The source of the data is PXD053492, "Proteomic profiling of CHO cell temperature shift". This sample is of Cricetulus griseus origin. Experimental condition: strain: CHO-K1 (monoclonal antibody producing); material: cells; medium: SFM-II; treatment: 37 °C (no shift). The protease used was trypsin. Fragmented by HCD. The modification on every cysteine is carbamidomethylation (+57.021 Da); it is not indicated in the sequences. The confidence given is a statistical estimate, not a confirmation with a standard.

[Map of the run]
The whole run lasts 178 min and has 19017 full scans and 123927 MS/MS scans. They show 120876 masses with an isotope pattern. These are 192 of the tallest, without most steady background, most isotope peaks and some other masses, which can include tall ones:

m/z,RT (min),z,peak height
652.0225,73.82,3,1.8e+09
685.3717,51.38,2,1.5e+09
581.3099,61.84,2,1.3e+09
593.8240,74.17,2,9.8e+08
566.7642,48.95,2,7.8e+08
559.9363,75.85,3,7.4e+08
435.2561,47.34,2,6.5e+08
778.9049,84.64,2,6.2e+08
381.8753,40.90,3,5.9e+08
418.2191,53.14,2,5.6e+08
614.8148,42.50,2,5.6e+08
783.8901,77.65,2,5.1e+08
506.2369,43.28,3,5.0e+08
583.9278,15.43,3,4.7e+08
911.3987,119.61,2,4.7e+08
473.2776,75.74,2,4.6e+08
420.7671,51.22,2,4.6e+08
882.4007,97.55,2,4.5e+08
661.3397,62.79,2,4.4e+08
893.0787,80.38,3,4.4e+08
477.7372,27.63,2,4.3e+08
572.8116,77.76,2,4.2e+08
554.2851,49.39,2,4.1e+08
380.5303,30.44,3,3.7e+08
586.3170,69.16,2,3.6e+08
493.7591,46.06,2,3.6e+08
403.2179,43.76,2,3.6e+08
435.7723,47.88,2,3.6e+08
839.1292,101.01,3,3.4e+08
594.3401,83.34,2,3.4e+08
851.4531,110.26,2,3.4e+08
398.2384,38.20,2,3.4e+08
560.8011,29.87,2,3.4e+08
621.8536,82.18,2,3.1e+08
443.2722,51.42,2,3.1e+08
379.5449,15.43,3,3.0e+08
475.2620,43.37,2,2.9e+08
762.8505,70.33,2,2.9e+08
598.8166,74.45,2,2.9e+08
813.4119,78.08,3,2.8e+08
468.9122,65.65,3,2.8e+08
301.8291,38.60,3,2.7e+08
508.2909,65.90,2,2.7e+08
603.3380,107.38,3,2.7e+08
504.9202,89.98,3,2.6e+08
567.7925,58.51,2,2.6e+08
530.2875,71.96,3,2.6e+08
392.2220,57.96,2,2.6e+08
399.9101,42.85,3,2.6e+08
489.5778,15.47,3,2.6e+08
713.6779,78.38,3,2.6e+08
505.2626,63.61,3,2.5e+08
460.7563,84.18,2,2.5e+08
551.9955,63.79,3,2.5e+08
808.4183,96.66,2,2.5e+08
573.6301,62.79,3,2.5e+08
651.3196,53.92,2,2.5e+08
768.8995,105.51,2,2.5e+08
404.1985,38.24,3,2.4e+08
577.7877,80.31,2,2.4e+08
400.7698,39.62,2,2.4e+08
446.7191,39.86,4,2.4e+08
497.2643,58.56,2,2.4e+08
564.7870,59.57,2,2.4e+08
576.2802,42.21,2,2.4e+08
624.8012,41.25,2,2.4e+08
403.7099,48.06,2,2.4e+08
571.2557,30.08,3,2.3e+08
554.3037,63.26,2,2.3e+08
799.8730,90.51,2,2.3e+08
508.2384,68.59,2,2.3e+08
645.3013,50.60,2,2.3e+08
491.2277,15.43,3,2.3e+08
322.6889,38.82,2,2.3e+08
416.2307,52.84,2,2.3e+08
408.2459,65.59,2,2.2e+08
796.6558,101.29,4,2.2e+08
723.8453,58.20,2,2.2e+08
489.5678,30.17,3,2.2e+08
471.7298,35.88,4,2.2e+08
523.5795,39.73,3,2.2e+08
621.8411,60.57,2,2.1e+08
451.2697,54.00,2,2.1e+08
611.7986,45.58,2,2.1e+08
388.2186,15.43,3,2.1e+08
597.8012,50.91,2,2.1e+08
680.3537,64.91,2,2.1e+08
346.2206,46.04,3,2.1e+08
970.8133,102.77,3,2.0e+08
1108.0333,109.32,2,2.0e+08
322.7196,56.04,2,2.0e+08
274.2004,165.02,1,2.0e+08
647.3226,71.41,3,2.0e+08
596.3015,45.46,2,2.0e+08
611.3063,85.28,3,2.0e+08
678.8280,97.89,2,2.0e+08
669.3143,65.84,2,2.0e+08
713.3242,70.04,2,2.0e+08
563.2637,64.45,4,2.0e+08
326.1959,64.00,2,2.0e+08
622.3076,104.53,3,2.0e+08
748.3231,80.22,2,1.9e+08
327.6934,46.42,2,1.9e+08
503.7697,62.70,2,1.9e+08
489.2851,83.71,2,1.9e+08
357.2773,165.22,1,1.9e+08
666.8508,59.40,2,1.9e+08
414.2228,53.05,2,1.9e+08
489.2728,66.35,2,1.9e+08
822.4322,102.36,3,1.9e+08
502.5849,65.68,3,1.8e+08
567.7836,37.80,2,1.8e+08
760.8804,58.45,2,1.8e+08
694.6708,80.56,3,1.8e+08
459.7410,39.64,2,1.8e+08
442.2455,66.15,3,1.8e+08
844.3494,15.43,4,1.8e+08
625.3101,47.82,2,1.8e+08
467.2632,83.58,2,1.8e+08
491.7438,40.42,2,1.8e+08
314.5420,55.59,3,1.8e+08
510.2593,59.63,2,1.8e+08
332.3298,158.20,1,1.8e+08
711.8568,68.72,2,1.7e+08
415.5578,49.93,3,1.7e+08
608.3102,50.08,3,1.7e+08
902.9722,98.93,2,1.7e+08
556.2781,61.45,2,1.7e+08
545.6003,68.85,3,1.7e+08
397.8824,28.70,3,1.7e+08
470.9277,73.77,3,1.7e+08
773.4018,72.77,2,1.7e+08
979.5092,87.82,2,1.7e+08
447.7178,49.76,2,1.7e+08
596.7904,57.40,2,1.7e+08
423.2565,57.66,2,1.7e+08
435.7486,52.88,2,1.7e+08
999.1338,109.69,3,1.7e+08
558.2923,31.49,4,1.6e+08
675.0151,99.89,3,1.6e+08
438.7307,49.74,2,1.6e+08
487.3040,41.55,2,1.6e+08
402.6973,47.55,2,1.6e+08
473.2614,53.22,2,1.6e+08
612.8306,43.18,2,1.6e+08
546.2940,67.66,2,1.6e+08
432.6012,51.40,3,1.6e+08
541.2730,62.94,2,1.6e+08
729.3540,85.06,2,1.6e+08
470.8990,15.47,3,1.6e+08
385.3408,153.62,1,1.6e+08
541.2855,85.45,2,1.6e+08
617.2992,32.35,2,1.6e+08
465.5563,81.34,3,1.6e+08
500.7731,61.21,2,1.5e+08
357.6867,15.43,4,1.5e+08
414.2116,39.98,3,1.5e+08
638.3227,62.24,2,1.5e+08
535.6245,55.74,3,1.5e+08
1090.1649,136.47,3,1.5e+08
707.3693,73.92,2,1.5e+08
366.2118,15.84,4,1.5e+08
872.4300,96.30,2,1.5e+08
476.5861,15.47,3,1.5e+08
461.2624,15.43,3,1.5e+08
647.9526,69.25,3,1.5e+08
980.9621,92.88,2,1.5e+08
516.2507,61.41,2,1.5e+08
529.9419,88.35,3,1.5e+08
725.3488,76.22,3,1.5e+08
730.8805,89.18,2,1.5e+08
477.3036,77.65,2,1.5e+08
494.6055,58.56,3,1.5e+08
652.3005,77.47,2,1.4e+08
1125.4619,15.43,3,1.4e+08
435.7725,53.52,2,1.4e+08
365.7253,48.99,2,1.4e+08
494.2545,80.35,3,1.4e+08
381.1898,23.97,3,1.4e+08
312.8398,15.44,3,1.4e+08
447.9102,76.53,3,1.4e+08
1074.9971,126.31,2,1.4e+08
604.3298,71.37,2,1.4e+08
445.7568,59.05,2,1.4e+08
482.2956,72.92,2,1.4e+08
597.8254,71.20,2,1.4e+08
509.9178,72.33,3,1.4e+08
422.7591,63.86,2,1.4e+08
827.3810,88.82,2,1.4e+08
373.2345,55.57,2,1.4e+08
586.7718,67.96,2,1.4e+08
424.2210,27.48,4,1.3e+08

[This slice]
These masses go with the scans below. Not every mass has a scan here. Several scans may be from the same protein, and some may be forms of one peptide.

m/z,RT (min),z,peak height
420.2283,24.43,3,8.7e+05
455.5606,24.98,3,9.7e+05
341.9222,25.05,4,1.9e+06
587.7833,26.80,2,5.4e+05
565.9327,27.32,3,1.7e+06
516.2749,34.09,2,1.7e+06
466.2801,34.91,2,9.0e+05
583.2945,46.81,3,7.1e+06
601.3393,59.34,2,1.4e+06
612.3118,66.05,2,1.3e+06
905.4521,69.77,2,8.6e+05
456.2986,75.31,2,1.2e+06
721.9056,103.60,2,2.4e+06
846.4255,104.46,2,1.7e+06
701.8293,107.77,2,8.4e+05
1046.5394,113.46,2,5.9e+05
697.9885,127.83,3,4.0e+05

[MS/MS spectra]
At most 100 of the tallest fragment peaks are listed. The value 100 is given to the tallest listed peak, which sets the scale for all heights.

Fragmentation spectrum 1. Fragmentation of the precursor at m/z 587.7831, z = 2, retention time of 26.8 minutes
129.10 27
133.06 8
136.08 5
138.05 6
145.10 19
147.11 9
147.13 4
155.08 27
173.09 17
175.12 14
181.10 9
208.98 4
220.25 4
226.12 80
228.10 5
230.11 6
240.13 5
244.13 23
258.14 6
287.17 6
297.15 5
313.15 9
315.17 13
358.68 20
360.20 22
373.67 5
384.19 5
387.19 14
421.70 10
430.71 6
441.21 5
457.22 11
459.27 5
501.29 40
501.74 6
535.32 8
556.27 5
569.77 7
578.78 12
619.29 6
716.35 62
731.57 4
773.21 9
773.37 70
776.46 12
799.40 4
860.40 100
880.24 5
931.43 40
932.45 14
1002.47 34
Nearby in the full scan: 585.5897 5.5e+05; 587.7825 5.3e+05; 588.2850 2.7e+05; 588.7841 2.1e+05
Assignments:
175.12  y1
360.20  y4
459.27  y5
619.29  y6
716.35  y7
358.68  y7 2+
773.37  y8
387.19  y8 2+
860.40  y9
430.71  y9 2+
931.43  y10
1002.47  y11
173.09  b2
244.13  b3
315.17  b4
556.27  b7
421.70  y9-H2O 2+
457.22  y10-H2O 2+
155.08  b2-H2O
226.12  b3-H2O
297.15  b4-H2O
384.19  b5-H2O
441.21  b6-H2O
145.10  a2
287.17  a4
578.78  prec-H2O 2+
230.11  int. AAS
313.15  int. ASGP
First choice: ATAASGPCVGGAR
Confidence: secure
From: Nucleoporin NDC1 (Ndc1, A0A8C2N207)

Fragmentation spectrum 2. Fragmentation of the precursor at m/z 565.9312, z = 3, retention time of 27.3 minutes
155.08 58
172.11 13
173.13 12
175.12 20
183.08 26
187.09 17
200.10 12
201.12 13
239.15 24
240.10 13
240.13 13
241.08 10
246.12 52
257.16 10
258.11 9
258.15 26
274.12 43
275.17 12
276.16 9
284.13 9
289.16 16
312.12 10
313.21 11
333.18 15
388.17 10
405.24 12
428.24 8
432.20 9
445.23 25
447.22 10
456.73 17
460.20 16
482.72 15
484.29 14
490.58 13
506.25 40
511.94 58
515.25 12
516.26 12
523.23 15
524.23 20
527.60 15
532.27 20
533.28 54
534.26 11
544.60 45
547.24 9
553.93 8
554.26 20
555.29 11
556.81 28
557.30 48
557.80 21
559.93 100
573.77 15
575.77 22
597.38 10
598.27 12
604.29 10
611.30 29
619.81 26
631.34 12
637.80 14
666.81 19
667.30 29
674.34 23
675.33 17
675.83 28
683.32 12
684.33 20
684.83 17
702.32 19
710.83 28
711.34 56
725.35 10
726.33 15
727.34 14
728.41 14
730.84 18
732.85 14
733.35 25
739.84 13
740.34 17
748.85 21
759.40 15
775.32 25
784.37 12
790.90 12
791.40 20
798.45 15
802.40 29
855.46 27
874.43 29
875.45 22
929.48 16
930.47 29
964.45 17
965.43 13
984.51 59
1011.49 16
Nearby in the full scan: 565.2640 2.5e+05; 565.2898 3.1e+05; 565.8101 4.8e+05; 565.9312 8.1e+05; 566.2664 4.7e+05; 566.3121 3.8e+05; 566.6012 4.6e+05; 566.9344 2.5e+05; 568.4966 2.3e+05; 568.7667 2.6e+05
Assignments:
275.17  y2
532.27  y4
631.34  y5
759.40  y6
874.43  y7
1011.49  y8
506.25  y8 2+
619.81  y10 2+
684.33  y11 2+
748.85  y12 2+
784.37  y13 2+
200.10  b2
257.16  y2-H2O
258.15  y2-NH3
515.25  y4-NH3
611.30  y10-NH3 2+
675.33  y11-H2O 2+
675.83  y11-NH3 2+
739.84  y12-H2O 2+
740.34  y12-NH3 2+
183.08  b2-NH3
312.12  b3-NH3
667.30  b6-H2O
460.20  b8-H2O 2+
524.23  b9-H2O 2+
573.77  b10-H2O 2+
637.80  b11-H2O 2+
702.32  b12-H2O 2+
172.11  a2
559.93  prec-H2O 3+
First choice: QAEENLHDQVQEQK
Confidence: secure
From: Early endosome antigen 1 (LOC100758601, A0A8C2LK40)

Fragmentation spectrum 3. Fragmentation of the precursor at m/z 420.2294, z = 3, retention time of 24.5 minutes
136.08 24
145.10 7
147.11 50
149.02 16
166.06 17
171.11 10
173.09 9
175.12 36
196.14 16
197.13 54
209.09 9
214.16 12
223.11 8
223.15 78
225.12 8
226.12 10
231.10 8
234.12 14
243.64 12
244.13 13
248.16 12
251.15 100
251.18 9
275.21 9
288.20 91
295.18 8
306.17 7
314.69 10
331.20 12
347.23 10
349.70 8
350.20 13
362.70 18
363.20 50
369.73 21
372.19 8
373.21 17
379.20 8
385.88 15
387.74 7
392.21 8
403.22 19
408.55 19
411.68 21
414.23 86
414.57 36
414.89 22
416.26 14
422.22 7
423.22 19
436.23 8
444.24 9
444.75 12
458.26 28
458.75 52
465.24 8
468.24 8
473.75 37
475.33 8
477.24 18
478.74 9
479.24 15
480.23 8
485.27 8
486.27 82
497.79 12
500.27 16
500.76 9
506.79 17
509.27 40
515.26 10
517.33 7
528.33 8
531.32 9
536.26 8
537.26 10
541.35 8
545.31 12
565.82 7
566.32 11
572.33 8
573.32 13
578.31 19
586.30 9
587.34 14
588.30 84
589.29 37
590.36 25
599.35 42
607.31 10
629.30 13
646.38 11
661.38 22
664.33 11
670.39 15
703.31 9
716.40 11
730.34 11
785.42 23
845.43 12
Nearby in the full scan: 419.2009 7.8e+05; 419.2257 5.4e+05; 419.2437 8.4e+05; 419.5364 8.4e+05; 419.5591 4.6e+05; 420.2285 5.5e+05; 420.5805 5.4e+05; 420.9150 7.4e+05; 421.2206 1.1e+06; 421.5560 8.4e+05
Assignments:
175.12  y1
288.20  y2
531.32  y4
716.40  y6
423.22  y7 2+
473.75  y8 2+
509.27  y9 2+
565.82  y10 2+
349.70  y6-H2O 2+
225.12  b2-NH3
295.18  b3-H2O
477.24  b9-H2O 2+
214.16  a2
414.23  prec-H2O 3+
First choice: QLATEQGKDIR
Confidence: secure
From: Electron transfer flavoprotein-ubiquinone oxidoreductase (Etfdh, A0A8C2N3Y3)
Looks chimeric with: VRTELADKVTK (3+, m/z 420.58): y1 147.11, y2 248.16, y3 347.23, b4 486.27, b5 599.35, y6 661.38, b6 670.39, b7 785.42

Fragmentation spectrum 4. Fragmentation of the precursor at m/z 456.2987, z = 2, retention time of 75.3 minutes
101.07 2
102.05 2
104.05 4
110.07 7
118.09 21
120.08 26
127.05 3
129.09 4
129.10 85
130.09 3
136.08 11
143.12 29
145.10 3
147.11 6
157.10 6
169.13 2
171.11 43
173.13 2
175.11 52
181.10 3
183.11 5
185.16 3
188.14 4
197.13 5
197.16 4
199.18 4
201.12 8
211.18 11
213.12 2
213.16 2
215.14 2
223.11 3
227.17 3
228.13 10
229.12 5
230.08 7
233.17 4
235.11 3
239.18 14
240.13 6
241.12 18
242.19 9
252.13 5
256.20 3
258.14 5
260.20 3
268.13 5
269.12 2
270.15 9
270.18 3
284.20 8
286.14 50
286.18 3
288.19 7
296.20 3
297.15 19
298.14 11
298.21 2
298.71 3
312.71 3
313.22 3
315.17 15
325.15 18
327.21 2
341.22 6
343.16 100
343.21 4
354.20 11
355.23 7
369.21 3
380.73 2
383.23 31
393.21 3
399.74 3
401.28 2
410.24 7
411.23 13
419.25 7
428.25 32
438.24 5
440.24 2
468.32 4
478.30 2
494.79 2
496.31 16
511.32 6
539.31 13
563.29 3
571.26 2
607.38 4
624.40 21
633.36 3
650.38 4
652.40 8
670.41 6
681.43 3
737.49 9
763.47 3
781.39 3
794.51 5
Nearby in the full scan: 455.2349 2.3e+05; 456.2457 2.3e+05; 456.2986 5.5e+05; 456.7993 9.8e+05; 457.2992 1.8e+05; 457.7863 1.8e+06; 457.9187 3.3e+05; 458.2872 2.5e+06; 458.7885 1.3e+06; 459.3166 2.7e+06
Assignments:
118.09  y1
175.11  y2
288.19  y3
401.28  y4
670.41  y7
242.19  b2
511.32  b5
624.40  b6
312.71  b6 2+
737.49  b7
794.51  b8
157.10  y2-H2O
652.40  y7-H2O
607.38  b6-NH3
First choice: IKPTALIGV
Confidence: secure
From: Malic enzyme (A0A8C2QNI5)

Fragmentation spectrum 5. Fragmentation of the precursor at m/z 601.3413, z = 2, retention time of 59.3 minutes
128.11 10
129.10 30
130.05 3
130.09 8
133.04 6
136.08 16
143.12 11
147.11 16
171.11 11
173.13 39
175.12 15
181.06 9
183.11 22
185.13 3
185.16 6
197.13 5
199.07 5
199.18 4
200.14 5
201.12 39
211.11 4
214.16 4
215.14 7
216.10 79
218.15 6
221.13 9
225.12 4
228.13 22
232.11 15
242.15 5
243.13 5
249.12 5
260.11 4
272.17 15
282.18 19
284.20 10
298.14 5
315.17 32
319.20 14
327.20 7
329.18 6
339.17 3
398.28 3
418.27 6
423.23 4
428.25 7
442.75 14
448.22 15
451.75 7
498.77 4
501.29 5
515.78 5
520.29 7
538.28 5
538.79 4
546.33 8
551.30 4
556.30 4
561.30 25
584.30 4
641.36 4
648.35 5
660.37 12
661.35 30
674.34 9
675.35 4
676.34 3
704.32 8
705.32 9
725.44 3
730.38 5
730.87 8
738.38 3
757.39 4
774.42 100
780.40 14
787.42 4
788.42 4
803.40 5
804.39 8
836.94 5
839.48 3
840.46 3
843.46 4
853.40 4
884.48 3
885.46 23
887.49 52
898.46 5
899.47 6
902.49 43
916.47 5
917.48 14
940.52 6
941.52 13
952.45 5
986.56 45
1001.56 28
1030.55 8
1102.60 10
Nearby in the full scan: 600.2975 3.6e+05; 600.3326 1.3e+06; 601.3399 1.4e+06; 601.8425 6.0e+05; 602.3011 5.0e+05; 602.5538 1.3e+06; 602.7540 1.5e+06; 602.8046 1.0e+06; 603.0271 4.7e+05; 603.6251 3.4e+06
Assignments:
147.11  y1
218.15  y2
319.20  y3
418.27  y4
546.33  y5
661.35  y6
902.49  y8
451.75  y8 2+
1001.56  y9
501.29  y9 2+
1102.60  y10
201.12  b2
428.25  b4
129.10  y1-H2O
130.09  y1-NH3
200.14  y2-H2O
884.48  y8-H2O
885.46  y8-NH3
442.75  y8-H2O 2+
183.11  b2-H2O
282.18  b3-H2O
173.13  a2
329.18  int. TVQ
First choice: VTVQLDQVTAK
Confidence: secure
From: Early endosome antigen 1 (LOC100758601, A0A8C2LK40)

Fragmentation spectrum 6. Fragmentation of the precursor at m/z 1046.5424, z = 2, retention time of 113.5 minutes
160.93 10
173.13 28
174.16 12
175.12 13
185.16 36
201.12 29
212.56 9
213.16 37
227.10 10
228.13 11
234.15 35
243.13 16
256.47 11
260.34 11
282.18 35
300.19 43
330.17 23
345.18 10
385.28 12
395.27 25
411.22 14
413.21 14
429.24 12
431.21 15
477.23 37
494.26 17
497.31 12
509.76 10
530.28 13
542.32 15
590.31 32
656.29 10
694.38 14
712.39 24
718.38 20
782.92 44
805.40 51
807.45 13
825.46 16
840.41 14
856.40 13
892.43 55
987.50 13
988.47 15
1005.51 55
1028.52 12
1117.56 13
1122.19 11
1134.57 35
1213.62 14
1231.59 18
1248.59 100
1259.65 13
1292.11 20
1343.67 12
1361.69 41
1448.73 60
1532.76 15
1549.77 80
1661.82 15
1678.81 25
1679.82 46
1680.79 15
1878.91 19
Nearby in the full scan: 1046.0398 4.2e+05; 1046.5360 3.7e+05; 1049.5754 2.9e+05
Assignments:
234.15  y2
477.23  y4
590.31  y5
718.38  y6
805.40  y7
892.43  y8
1005.51  y9
1134.57  y10
1248.59  y11
1361.69  y12
1448.73  y13
1549.77  y14
1678.81  y15
1878.91  y17
213.16  b2
300.19  b3
542.32  b5
345.18  y3-H2O
987.50  y9-H2O
494.26  y9-H2O 2+
1231.59  y11-NH3
1343.67  y12-H2O
1532.76  y14-NH3
282.18  b3-H2O
395.27  b4-H2O
712.39  b7-H2O
825.46  b8-H2O
185.16  a2
173.13  int. LS-CO
201.12  int. LS
228.13  int. IN
243.13  int. LE
330.17  int. SLE
431.21  int. SLET
1679.82  y15 isotope
First choice: VLSLETSINELSSQLNESK via the M+1 peak
Confidence: secure
From: Early endosome antigen 1 (LOC100758601, A0A8C2LK40)

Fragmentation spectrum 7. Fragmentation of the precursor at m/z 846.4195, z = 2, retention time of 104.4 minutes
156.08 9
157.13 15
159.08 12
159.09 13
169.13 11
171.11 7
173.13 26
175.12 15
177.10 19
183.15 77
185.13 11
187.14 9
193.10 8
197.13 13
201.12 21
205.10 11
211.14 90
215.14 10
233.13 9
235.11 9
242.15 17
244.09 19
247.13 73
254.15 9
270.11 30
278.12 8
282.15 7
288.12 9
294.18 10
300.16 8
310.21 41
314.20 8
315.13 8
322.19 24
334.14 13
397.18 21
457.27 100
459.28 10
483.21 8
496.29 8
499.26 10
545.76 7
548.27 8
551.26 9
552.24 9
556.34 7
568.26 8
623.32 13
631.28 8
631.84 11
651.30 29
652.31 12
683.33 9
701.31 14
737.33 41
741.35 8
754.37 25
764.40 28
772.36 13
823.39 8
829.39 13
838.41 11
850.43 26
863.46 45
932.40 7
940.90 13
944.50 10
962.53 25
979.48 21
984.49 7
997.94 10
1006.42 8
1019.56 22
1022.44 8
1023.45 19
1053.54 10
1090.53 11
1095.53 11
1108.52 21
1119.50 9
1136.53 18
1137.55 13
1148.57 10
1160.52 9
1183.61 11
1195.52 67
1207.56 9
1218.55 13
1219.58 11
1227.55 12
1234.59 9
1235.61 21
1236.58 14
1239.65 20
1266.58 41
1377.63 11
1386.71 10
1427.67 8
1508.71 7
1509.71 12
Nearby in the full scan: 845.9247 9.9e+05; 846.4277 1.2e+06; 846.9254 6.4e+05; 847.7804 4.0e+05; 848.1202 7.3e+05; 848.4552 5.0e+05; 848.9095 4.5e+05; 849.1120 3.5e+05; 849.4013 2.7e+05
Assignments:
552.24  b5
764.40  b7
863.46  b8
962.53  b9
1019.56  b10
1239.65  b12
1386.71  b13
159.08  y2-H2O
288.12  y3-H2O
215.14  a2
First choice: ELDHGVLVVGYGFEGT
Confidence: favoured
From: Cathepsin L (LOC100768693, G3INC5), if the peptide is right

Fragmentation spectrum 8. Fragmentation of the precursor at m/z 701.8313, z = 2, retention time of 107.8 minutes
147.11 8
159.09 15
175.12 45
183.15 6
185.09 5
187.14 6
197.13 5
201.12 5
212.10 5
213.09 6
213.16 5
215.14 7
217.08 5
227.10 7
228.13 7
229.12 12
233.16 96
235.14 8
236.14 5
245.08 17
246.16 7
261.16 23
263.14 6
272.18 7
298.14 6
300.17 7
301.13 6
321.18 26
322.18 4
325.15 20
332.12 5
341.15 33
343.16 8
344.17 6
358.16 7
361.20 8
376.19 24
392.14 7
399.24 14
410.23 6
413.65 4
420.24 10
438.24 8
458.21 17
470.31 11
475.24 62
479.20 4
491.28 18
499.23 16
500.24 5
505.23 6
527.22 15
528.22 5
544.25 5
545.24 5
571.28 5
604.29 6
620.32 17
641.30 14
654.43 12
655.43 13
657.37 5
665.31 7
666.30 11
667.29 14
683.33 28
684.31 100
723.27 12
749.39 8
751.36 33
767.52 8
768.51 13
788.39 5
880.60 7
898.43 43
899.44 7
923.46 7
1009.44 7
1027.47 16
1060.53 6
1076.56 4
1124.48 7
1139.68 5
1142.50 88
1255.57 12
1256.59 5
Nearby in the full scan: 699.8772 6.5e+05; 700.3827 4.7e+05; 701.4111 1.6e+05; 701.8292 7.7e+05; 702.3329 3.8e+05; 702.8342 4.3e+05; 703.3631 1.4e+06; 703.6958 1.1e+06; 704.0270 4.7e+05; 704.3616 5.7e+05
Assignments:
147.11  y1
321.18  y3
420.24  y4
491.28  y5
620.32  y6
751.36  y7
898.43  y8
1027.47  y9
1142.50  y10
261.16  b2
376.19  b3
505.23  b4
1124.48  y10-H2O
233.16  a2
358.16  int. LDE
392.14  int. DEF
479.20  int. FMEA
First choice: FLDEFMEAVSSK
Confidence: secure
From: Malic enzyme (A0A8C2QNI5)
Looks chimeric with: VYEELLAIPVVR (2+, m/z 700.91): y1 175.12, b2 263.14, y4 470.31, y6 654.43, y7 767.52, y8 880.60

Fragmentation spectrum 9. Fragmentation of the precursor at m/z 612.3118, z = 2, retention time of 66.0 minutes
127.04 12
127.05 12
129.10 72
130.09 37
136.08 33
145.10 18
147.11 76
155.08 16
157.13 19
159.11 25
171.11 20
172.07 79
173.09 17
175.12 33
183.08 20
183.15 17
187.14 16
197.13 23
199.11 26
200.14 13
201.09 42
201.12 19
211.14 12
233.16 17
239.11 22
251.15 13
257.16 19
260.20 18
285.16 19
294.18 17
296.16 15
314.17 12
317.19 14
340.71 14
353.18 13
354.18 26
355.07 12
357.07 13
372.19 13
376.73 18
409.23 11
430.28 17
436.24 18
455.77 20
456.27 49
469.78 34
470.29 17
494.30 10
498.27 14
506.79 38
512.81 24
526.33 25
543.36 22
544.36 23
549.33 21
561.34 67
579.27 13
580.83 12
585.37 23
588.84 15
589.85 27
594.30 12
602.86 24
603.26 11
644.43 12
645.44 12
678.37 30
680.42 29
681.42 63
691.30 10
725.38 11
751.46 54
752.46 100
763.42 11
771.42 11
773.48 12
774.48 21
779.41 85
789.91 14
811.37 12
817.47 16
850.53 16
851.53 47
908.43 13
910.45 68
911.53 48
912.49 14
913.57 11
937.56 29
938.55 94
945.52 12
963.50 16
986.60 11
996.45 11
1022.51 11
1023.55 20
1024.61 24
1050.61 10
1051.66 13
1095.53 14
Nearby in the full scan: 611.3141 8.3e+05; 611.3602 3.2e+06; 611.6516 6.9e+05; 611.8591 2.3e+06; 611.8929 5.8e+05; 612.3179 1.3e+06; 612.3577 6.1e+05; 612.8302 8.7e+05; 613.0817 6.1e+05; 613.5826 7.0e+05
Assignments:
147.11  y1
436.24  y4
549.33  y5
678.37  y6
779.41  y7
910.45  y8
1023.55  y9
201.09  b2
314.17  b3
129.10  y1-H2O
130.09  y1-NH3
183.08  b2-H2O
296.16  b3-H2O
173.09  a2
First choice: EALMTELSTTK
Confidence: secure
From: Early endosome antigen 1 (LOC100758601, A0A8C2LK40)
Looks chimeric with: GNISVAHLLAAR (2+, m/z 611.36): b2 172.07, y1 175.12, b3 285.16, y3 317.19, b4 372.19, y4 430.28, y5 543.36, y6 680.42, y7 751.46, y8 850.53, y9 937.56

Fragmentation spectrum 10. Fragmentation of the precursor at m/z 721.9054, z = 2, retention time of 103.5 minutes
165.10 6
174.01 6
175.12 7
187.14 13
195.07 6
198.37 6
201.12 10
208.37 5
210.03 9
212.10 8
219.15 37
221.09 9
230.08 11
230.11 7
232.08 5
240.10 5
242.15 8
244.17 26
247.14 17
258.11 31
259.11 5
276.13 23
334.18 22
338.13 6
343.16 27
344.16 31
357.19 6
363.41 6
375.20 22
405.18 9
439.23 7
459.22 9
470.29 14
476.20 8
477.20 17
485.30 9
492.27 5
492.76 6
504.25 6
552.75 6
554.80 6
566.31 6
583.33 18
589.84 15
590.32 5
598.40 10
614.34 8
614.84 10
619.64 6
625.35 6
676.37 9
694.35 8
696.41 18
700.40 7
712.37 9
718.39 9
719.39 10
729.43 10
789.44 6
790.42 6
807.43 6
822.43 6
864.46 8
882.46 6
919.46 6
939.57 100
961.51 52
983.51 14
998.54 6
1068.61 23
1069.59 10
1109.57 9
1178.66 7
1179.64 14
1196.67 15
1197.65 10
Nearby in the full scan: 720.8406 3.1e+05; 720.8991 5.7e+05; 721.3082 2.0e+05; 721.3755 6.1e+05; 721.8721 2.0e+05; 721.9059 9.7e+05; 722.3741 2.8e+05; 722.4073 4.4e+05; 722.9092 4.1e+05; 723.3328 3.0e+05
Assignments:
244.17  y2
485.30  y4
598.40  y5
729.43  y6
939.57  y8
470.29  y8 2+
1068.61  y9
1196.67  y10
247.14  b2
375.20  b3
504.25  b4
1178.66  y10-H2O
1179.64  y10-NH3
589.84  y10-H2O 2+
357.19  b3-H2O
219.15  a2
405.18  int. FQE
583.33  int. PLMLQ
696.41  int. PLMLQL
First choice: VFQEPLMLQLPK
Confidence: secure
From: Cathepsin L (LOC100768693, G3INC5)

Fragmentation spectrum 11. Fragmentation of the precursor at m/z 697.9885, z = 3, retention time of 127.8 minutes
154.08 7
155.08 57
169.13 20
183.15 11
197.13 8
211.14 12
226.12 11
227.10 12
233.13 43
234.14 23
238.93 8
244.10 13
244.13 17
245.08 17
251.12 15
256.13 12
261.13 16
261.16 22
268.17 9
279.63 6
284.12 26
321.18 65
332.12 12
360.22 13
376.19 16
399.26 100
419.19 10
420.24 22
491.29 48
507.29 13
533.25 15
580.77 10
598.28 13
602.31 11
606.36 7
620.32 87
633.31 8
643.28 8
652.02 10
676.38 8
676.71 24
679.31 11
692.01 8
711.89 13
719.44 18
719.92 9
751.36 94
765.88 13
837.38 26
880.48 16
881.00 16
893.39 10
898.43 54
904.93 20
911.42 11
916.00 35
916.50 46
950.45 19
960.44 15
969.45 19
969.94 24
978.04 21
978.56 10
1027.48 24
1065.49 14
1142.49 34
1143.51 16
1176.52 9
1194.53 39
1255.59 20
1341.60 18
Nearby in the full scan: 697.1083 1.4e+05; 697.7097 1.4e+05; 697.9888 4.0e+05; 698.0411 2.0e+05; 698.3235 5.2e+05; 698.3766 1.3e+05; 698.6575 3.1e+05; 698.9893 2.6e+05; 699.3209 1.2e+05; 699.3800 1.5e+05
Against scan 8, this peptide measures about 689.30 Da heavier. The peaks in common include that scan's y3, y4, y5, y6, y7, y8 and y9. Shifted by that mass: scan 8's b2 to 950.45 (b8 here), b3 to 1065.49 (b9 here), b4 to 1194.53 (b10 here).
Assignments:
234.14  y2
321.18  y3
420.24  y4
491.29  y5
620.32  y6
751.36  y7
376.19  y7 2+
898.43  y8
1027.48  y9
1255.59  y11
765.88  y13 2+
904.93  y15 2+
969.45  y16 2+
155.08  b2
284.12  b3
837.38  b7
419.19  b7 2+
950.45  b8
1065.49  b9
533.25  b9 2+
1194.53  b10
1341.60  b11
602.31  y6-H2O
960.44  y16-H2O 2+
1176.52  b10-H2O
256.13  a3
227.10  int. PE
244.13  int. DK
245.08  int. DE
261.16  int. FL
First choice: GPEYDKFLDEFMEAVSSK
Confidence: secure
From: Malic enzyme (A0A8C2QNI5)

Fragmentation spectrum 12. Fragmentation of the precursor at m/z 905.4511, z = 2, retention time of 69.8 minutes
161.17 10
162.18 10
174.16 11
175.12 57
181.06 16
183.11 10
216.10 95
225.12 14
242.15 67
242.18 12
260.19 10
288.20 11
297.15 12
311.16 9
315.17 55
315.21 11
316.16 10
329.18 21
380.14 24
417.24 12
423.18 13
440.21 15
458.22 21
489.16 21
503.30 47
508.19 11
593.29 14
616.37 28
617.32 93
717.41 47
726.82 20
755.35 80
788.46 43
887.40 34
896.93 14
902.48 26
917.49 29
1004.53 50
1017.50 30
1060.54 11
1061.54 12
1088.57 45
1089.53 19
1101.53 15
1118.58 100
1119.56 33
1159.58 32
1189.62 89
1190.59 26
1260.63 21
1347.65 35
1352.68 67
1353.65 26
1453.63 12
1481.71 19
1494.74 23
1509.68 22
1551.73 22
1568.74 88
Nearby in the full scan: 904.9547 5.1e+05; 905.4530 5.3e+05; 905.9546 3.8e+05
Assignments:
175.12  y1
288.20  y2
503.30  y4
616.37  y5
717.41  y6
788.46  y7
917.49  y8
1004.53  y9
1118.58  y10
1189.62  y11
1352.68  y12
1481.71  y13
1568.74  y14
242.15  b2
329.18  b3
458.22  b4
1101.53  y10-NH3
1551.73  y14-NH3
225.12  b2-NH3
311.16  b3-H2O
440.21  b4-H2O
896.93  prec-NH3 2+
216.10  int. QS
380.14  int. SEY
First choice: LQSEYANSEATISQLR
Confidence: secure
From: Early endosome antigen 1 (LOC100758601, A0A8C2LK40)

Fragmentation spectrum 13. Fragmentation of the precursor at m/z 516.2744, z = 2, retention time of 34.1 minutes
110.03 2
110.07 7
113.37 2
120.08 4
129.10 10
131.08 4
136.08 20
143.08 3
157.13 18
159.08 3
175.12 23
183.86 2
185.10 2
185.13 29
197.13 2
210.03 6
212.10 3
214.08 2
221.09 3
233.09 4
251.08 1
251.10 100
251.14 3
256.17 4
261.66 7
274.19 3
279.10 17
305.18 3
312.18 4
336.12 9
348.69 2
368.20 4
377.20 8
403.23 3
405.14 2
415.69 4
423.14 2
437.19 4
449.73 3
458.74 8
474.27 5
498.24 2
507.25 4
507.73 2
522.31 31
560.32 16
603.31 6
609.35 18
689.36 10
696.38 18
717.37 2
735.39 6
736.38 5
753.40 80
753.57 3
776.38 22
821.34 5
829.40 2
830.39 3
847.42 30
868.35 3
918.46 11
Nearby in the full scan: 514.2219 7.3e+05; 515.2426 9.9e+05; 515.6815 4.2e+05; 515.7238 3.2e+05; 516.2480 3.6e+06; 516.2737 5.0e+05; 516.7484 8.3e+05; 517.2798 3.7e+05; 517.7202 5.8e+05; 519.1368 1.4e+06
Assignments:
175.12  y1
560.32  y5
689.36  y6
776.38  y7
847.42  y8
918.46  y9
185.13  b2
256.17  b3
830.39  y8-NH3
157.13  a2
First choice: LAASEGSLQR
Confidence: secure
From: Early endosome antigen 1 (LOC100758601, A0A8C2LK40)
Looks chimeric with: DYGSSPLHR (2+, m/z 516.25): b2 279.10, y2 312.18, b3 336.12, y4 522.31, y5 609.35, y6 696.38, y7 753.40

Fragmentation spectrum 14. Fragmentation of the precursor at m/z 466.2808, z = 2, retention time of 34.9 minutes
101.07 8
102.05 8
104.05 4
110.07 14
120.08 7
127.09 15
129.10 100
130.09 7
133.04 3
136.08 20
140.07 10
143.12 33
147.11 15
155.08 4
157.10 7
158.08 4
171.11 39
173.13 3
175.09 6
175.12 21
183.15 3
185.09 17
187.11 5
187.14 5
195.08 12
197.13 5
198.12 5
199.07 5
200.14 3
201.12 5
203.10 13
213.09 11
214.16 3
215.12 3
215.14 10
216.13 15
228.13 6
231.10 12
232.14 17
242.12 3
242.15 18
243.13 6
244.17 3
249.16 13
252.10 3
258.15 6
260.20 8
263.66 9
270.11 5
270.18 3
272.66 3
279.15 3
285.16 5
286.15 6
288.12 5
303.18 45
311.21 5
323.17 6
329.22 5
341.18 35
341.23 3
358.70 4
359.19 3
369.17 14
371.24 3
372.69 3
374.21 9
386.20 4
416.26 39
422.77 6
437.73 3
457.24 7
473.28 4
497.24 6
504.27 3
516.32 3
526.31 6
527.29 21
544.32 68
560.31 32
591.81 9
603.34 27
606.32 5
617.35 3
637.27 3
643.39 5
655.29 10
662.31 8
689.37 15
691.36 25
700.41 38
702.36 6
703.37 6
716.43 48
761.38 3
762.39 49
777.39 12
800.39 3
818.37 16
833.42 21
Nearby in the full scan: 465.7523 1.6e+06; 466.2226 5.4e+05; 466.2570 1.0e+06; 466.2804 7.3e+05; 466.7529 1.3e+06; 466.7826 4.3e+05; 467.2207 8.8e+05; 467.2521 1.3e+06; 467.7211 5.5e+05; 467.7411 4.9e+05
Assignments:
147.11  y1
603.34  y5
716.43  y6
422.77  y7 2+
216.13  b2
329.22  b3
129.10  y1-H2O
130.09  y1-NH3
258.15  y2-NH3
198.12  b2-H2O
311.21  b3-H2O
101.07  Imm-Q
First choice: SKLTNLQK
Confidence: favoured
Looks chimeric with: ETGVQIAGR (2+, m/z 465.75): y1 175.12, b2 231.10, y2 232.14, b3 288.12, y3 303.18, y4 416.26, y5 544.32, y6 643.39, y7 700.41

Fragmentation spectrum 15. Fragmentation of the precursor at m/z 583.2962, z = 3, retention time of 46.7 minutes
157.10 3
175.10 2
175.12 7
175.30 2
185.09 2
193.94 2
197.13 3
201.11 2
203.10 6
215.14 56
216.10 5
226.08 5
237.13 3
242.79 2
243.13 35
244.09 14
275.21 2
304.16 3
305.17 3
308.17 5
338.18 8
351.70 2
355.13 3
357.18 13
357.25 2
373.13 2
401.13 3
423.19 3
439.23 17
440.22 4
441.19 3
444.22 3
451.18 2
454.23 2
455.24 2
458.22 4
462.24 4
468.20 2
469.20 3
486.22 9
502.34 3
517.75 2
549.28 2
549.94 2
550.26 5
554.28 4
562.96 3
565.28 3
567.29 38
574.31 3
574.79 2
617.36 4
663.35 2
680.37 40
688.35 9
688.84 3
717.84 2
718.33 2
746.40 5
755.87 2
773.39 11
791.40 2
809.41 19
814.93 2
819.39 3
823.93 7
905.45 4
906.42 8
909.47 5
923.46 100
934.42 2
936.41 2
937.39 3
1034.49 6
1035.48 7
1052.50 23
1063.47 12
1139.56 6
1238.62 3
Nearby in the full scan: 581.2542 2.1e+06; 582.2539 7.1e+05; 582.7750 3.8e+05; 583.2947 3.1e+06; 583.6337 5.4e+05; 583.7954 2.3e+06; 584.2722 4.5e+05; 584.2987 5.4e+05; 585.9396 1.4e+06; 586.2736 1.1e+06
Assignments:
275.21  y2
502.34  y4
617.36  y5
746.40  y6
909.47  y7
455.24  y7 2+
1139.56  y9
1238.62  y10
688.35  y11 2+
773.39  y13 2+
823.93  y14 2+
203.10  b2
305.17  b6 2+
814.93  y14-H2O 2+
185.09  b2-H2O
First choice: TTGLHVTEYEDNLKK
Confidence: probable
From: Electron transfer flavoprotein-ubiquinone oxidoreductase (Etfdh, A0A8C2N3Y3)

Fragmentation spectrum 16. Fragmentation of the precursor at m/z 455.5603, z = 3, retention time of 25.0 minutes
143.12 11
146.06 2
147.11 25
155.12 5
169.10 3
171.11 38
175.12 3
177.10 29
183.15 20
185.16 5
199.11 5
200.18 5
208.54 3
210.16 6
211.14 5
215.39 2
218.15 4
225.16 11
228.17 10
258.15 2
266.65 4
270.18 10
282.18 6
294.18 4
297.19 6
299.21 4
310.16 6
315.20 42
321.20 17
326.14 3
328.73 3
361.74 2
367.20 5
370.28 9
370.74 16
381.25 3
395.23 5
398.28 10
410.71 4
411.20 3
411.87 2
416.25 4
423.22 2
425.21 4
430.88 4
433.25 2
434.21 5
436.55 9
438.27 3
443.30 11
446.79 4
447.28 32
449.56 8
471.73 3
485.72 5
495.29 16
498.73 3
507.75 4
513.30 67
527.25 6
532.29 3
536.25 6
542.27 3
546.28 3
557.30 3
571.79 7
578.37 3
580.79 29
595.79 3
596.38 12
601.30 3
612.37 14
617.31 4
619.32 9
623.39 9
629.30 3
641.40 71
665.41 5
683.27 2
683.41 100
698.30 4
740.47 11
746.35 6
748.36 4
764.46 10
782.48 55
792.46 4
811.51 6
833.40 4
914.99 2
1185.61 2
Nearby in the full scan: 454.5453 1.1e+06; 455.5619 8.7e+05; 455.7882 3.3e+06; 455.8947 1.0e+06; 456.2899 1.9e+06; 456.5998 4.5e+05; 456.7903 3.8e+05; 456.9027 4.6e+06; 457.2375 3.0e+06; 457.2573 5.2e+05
Assignments:
147.11  y1
294.18  y2
395.23  y3
532.29  y4
266.65  y4 2+
619.32  y5
310.16  y5 2+
748.36  y6
546.28  b6
617.31  b7
746.35  b8
833.40  b9
485.72  b10 2+
536.25  b11 2+
527.25  b11-H2O 2+
449.56  prec-H2O 3+
First choice: AFGRGGAESHTFK
Confidence: probable
From: Cysteine-rich protein 1 (LOC100774651, G3ILM1)
Looks chimeric with: KVAVPTPAK (2+, m/z 455.79): y2 218.15, b2 228.17, b3 299.21, y3 315.20, y4 416.25, y5 513.30, b6 596.38, y6 612.37, y7 683.41, b8 764.46, y8 782.48

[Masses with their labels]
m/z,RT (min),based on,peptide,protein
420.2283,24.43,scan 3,QLATEQGKDIR,Etfdh
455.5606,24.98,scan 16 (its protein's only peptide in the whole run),AFGRGGAESHTFK,Cysteine-rich protein 1 (G3ILM1) (rests on one peptide)
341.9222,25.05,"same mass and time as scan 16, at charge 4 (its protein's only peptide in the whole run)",AFGRGGAESHTFK,Cysteine-rich protein 1 (G3ILM1) (rests on one peptide)
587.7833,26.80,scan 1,ATAASGPCVGGAR,Ndc1
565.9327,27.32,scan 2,QAEENLHDQVQEQK,Early endosome antigen 1 (A0A8C2LK40)
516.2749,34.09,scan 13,LAASEGSLQR,Early endosome antigen 1 (A0A8C2LK40)
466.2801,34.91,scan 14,SKLTNLQK (uncertain),-
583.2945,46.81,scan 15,TTGLHVTEYEDNLKK,Etfdh
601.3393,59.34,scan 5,VTVQLDQVTAK,Early endosome antigen 1 (A0A8C2LK40)
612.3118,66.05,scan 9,EALMTELSTTK,Early endosome antigen 1 (A0A8C2LK40)
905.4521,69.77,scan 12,LQSEYANSEATISQLR,Early endosome antigen 1 (A0A8C2LK40)
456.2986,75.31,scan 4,IKPTALIGV,Malic enzyme (A0A8C2QNI5)
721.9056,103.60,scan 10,VFQEPLMLQLPK,Cathepsin L (G3INC5)
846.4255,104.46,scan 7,ELDHGVLVVGYGFEGT (uncertain),"Cathepsin L (G3INC5), if the peptide is right"
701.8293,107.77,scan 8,FLDEFMEAVSSK,Malic enzyme (A0A8C2QNI5)
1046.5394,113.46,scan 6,VLSLETSINELSSQLNESK via the M+1 peak,Early endosome antigen 1 (A0A8C2LK40)
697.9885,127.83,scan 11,GPEYDKFLDEFMEAVSSK,Malic enzyme (A0A8C2QNI5)

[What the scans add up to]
- Scans 2, 5, 6, 9, 12 and 13: 6 peptides of Early endosome antigen 1 (LOC100758601, A0A8C2LK40). These scans cover residues 258-273, 353-362, 593-606, 616-634, 686-696 and 849-859 of its 1411 residues.
- Scans 3 and 15: 2 peptides of Electron transfer flavoprotein-ubiquinone oxidoreductase (Etfdh, A0A8C2N3Y3). These scans cover residues 89-99 and 427-441 of its 617 residues.
- Scans 4, 8 and 11: 3 peptides of Malic enzyme (A0A8C2QNI5). These scans cover residues 218-235 and 371-379 of its 578 residues.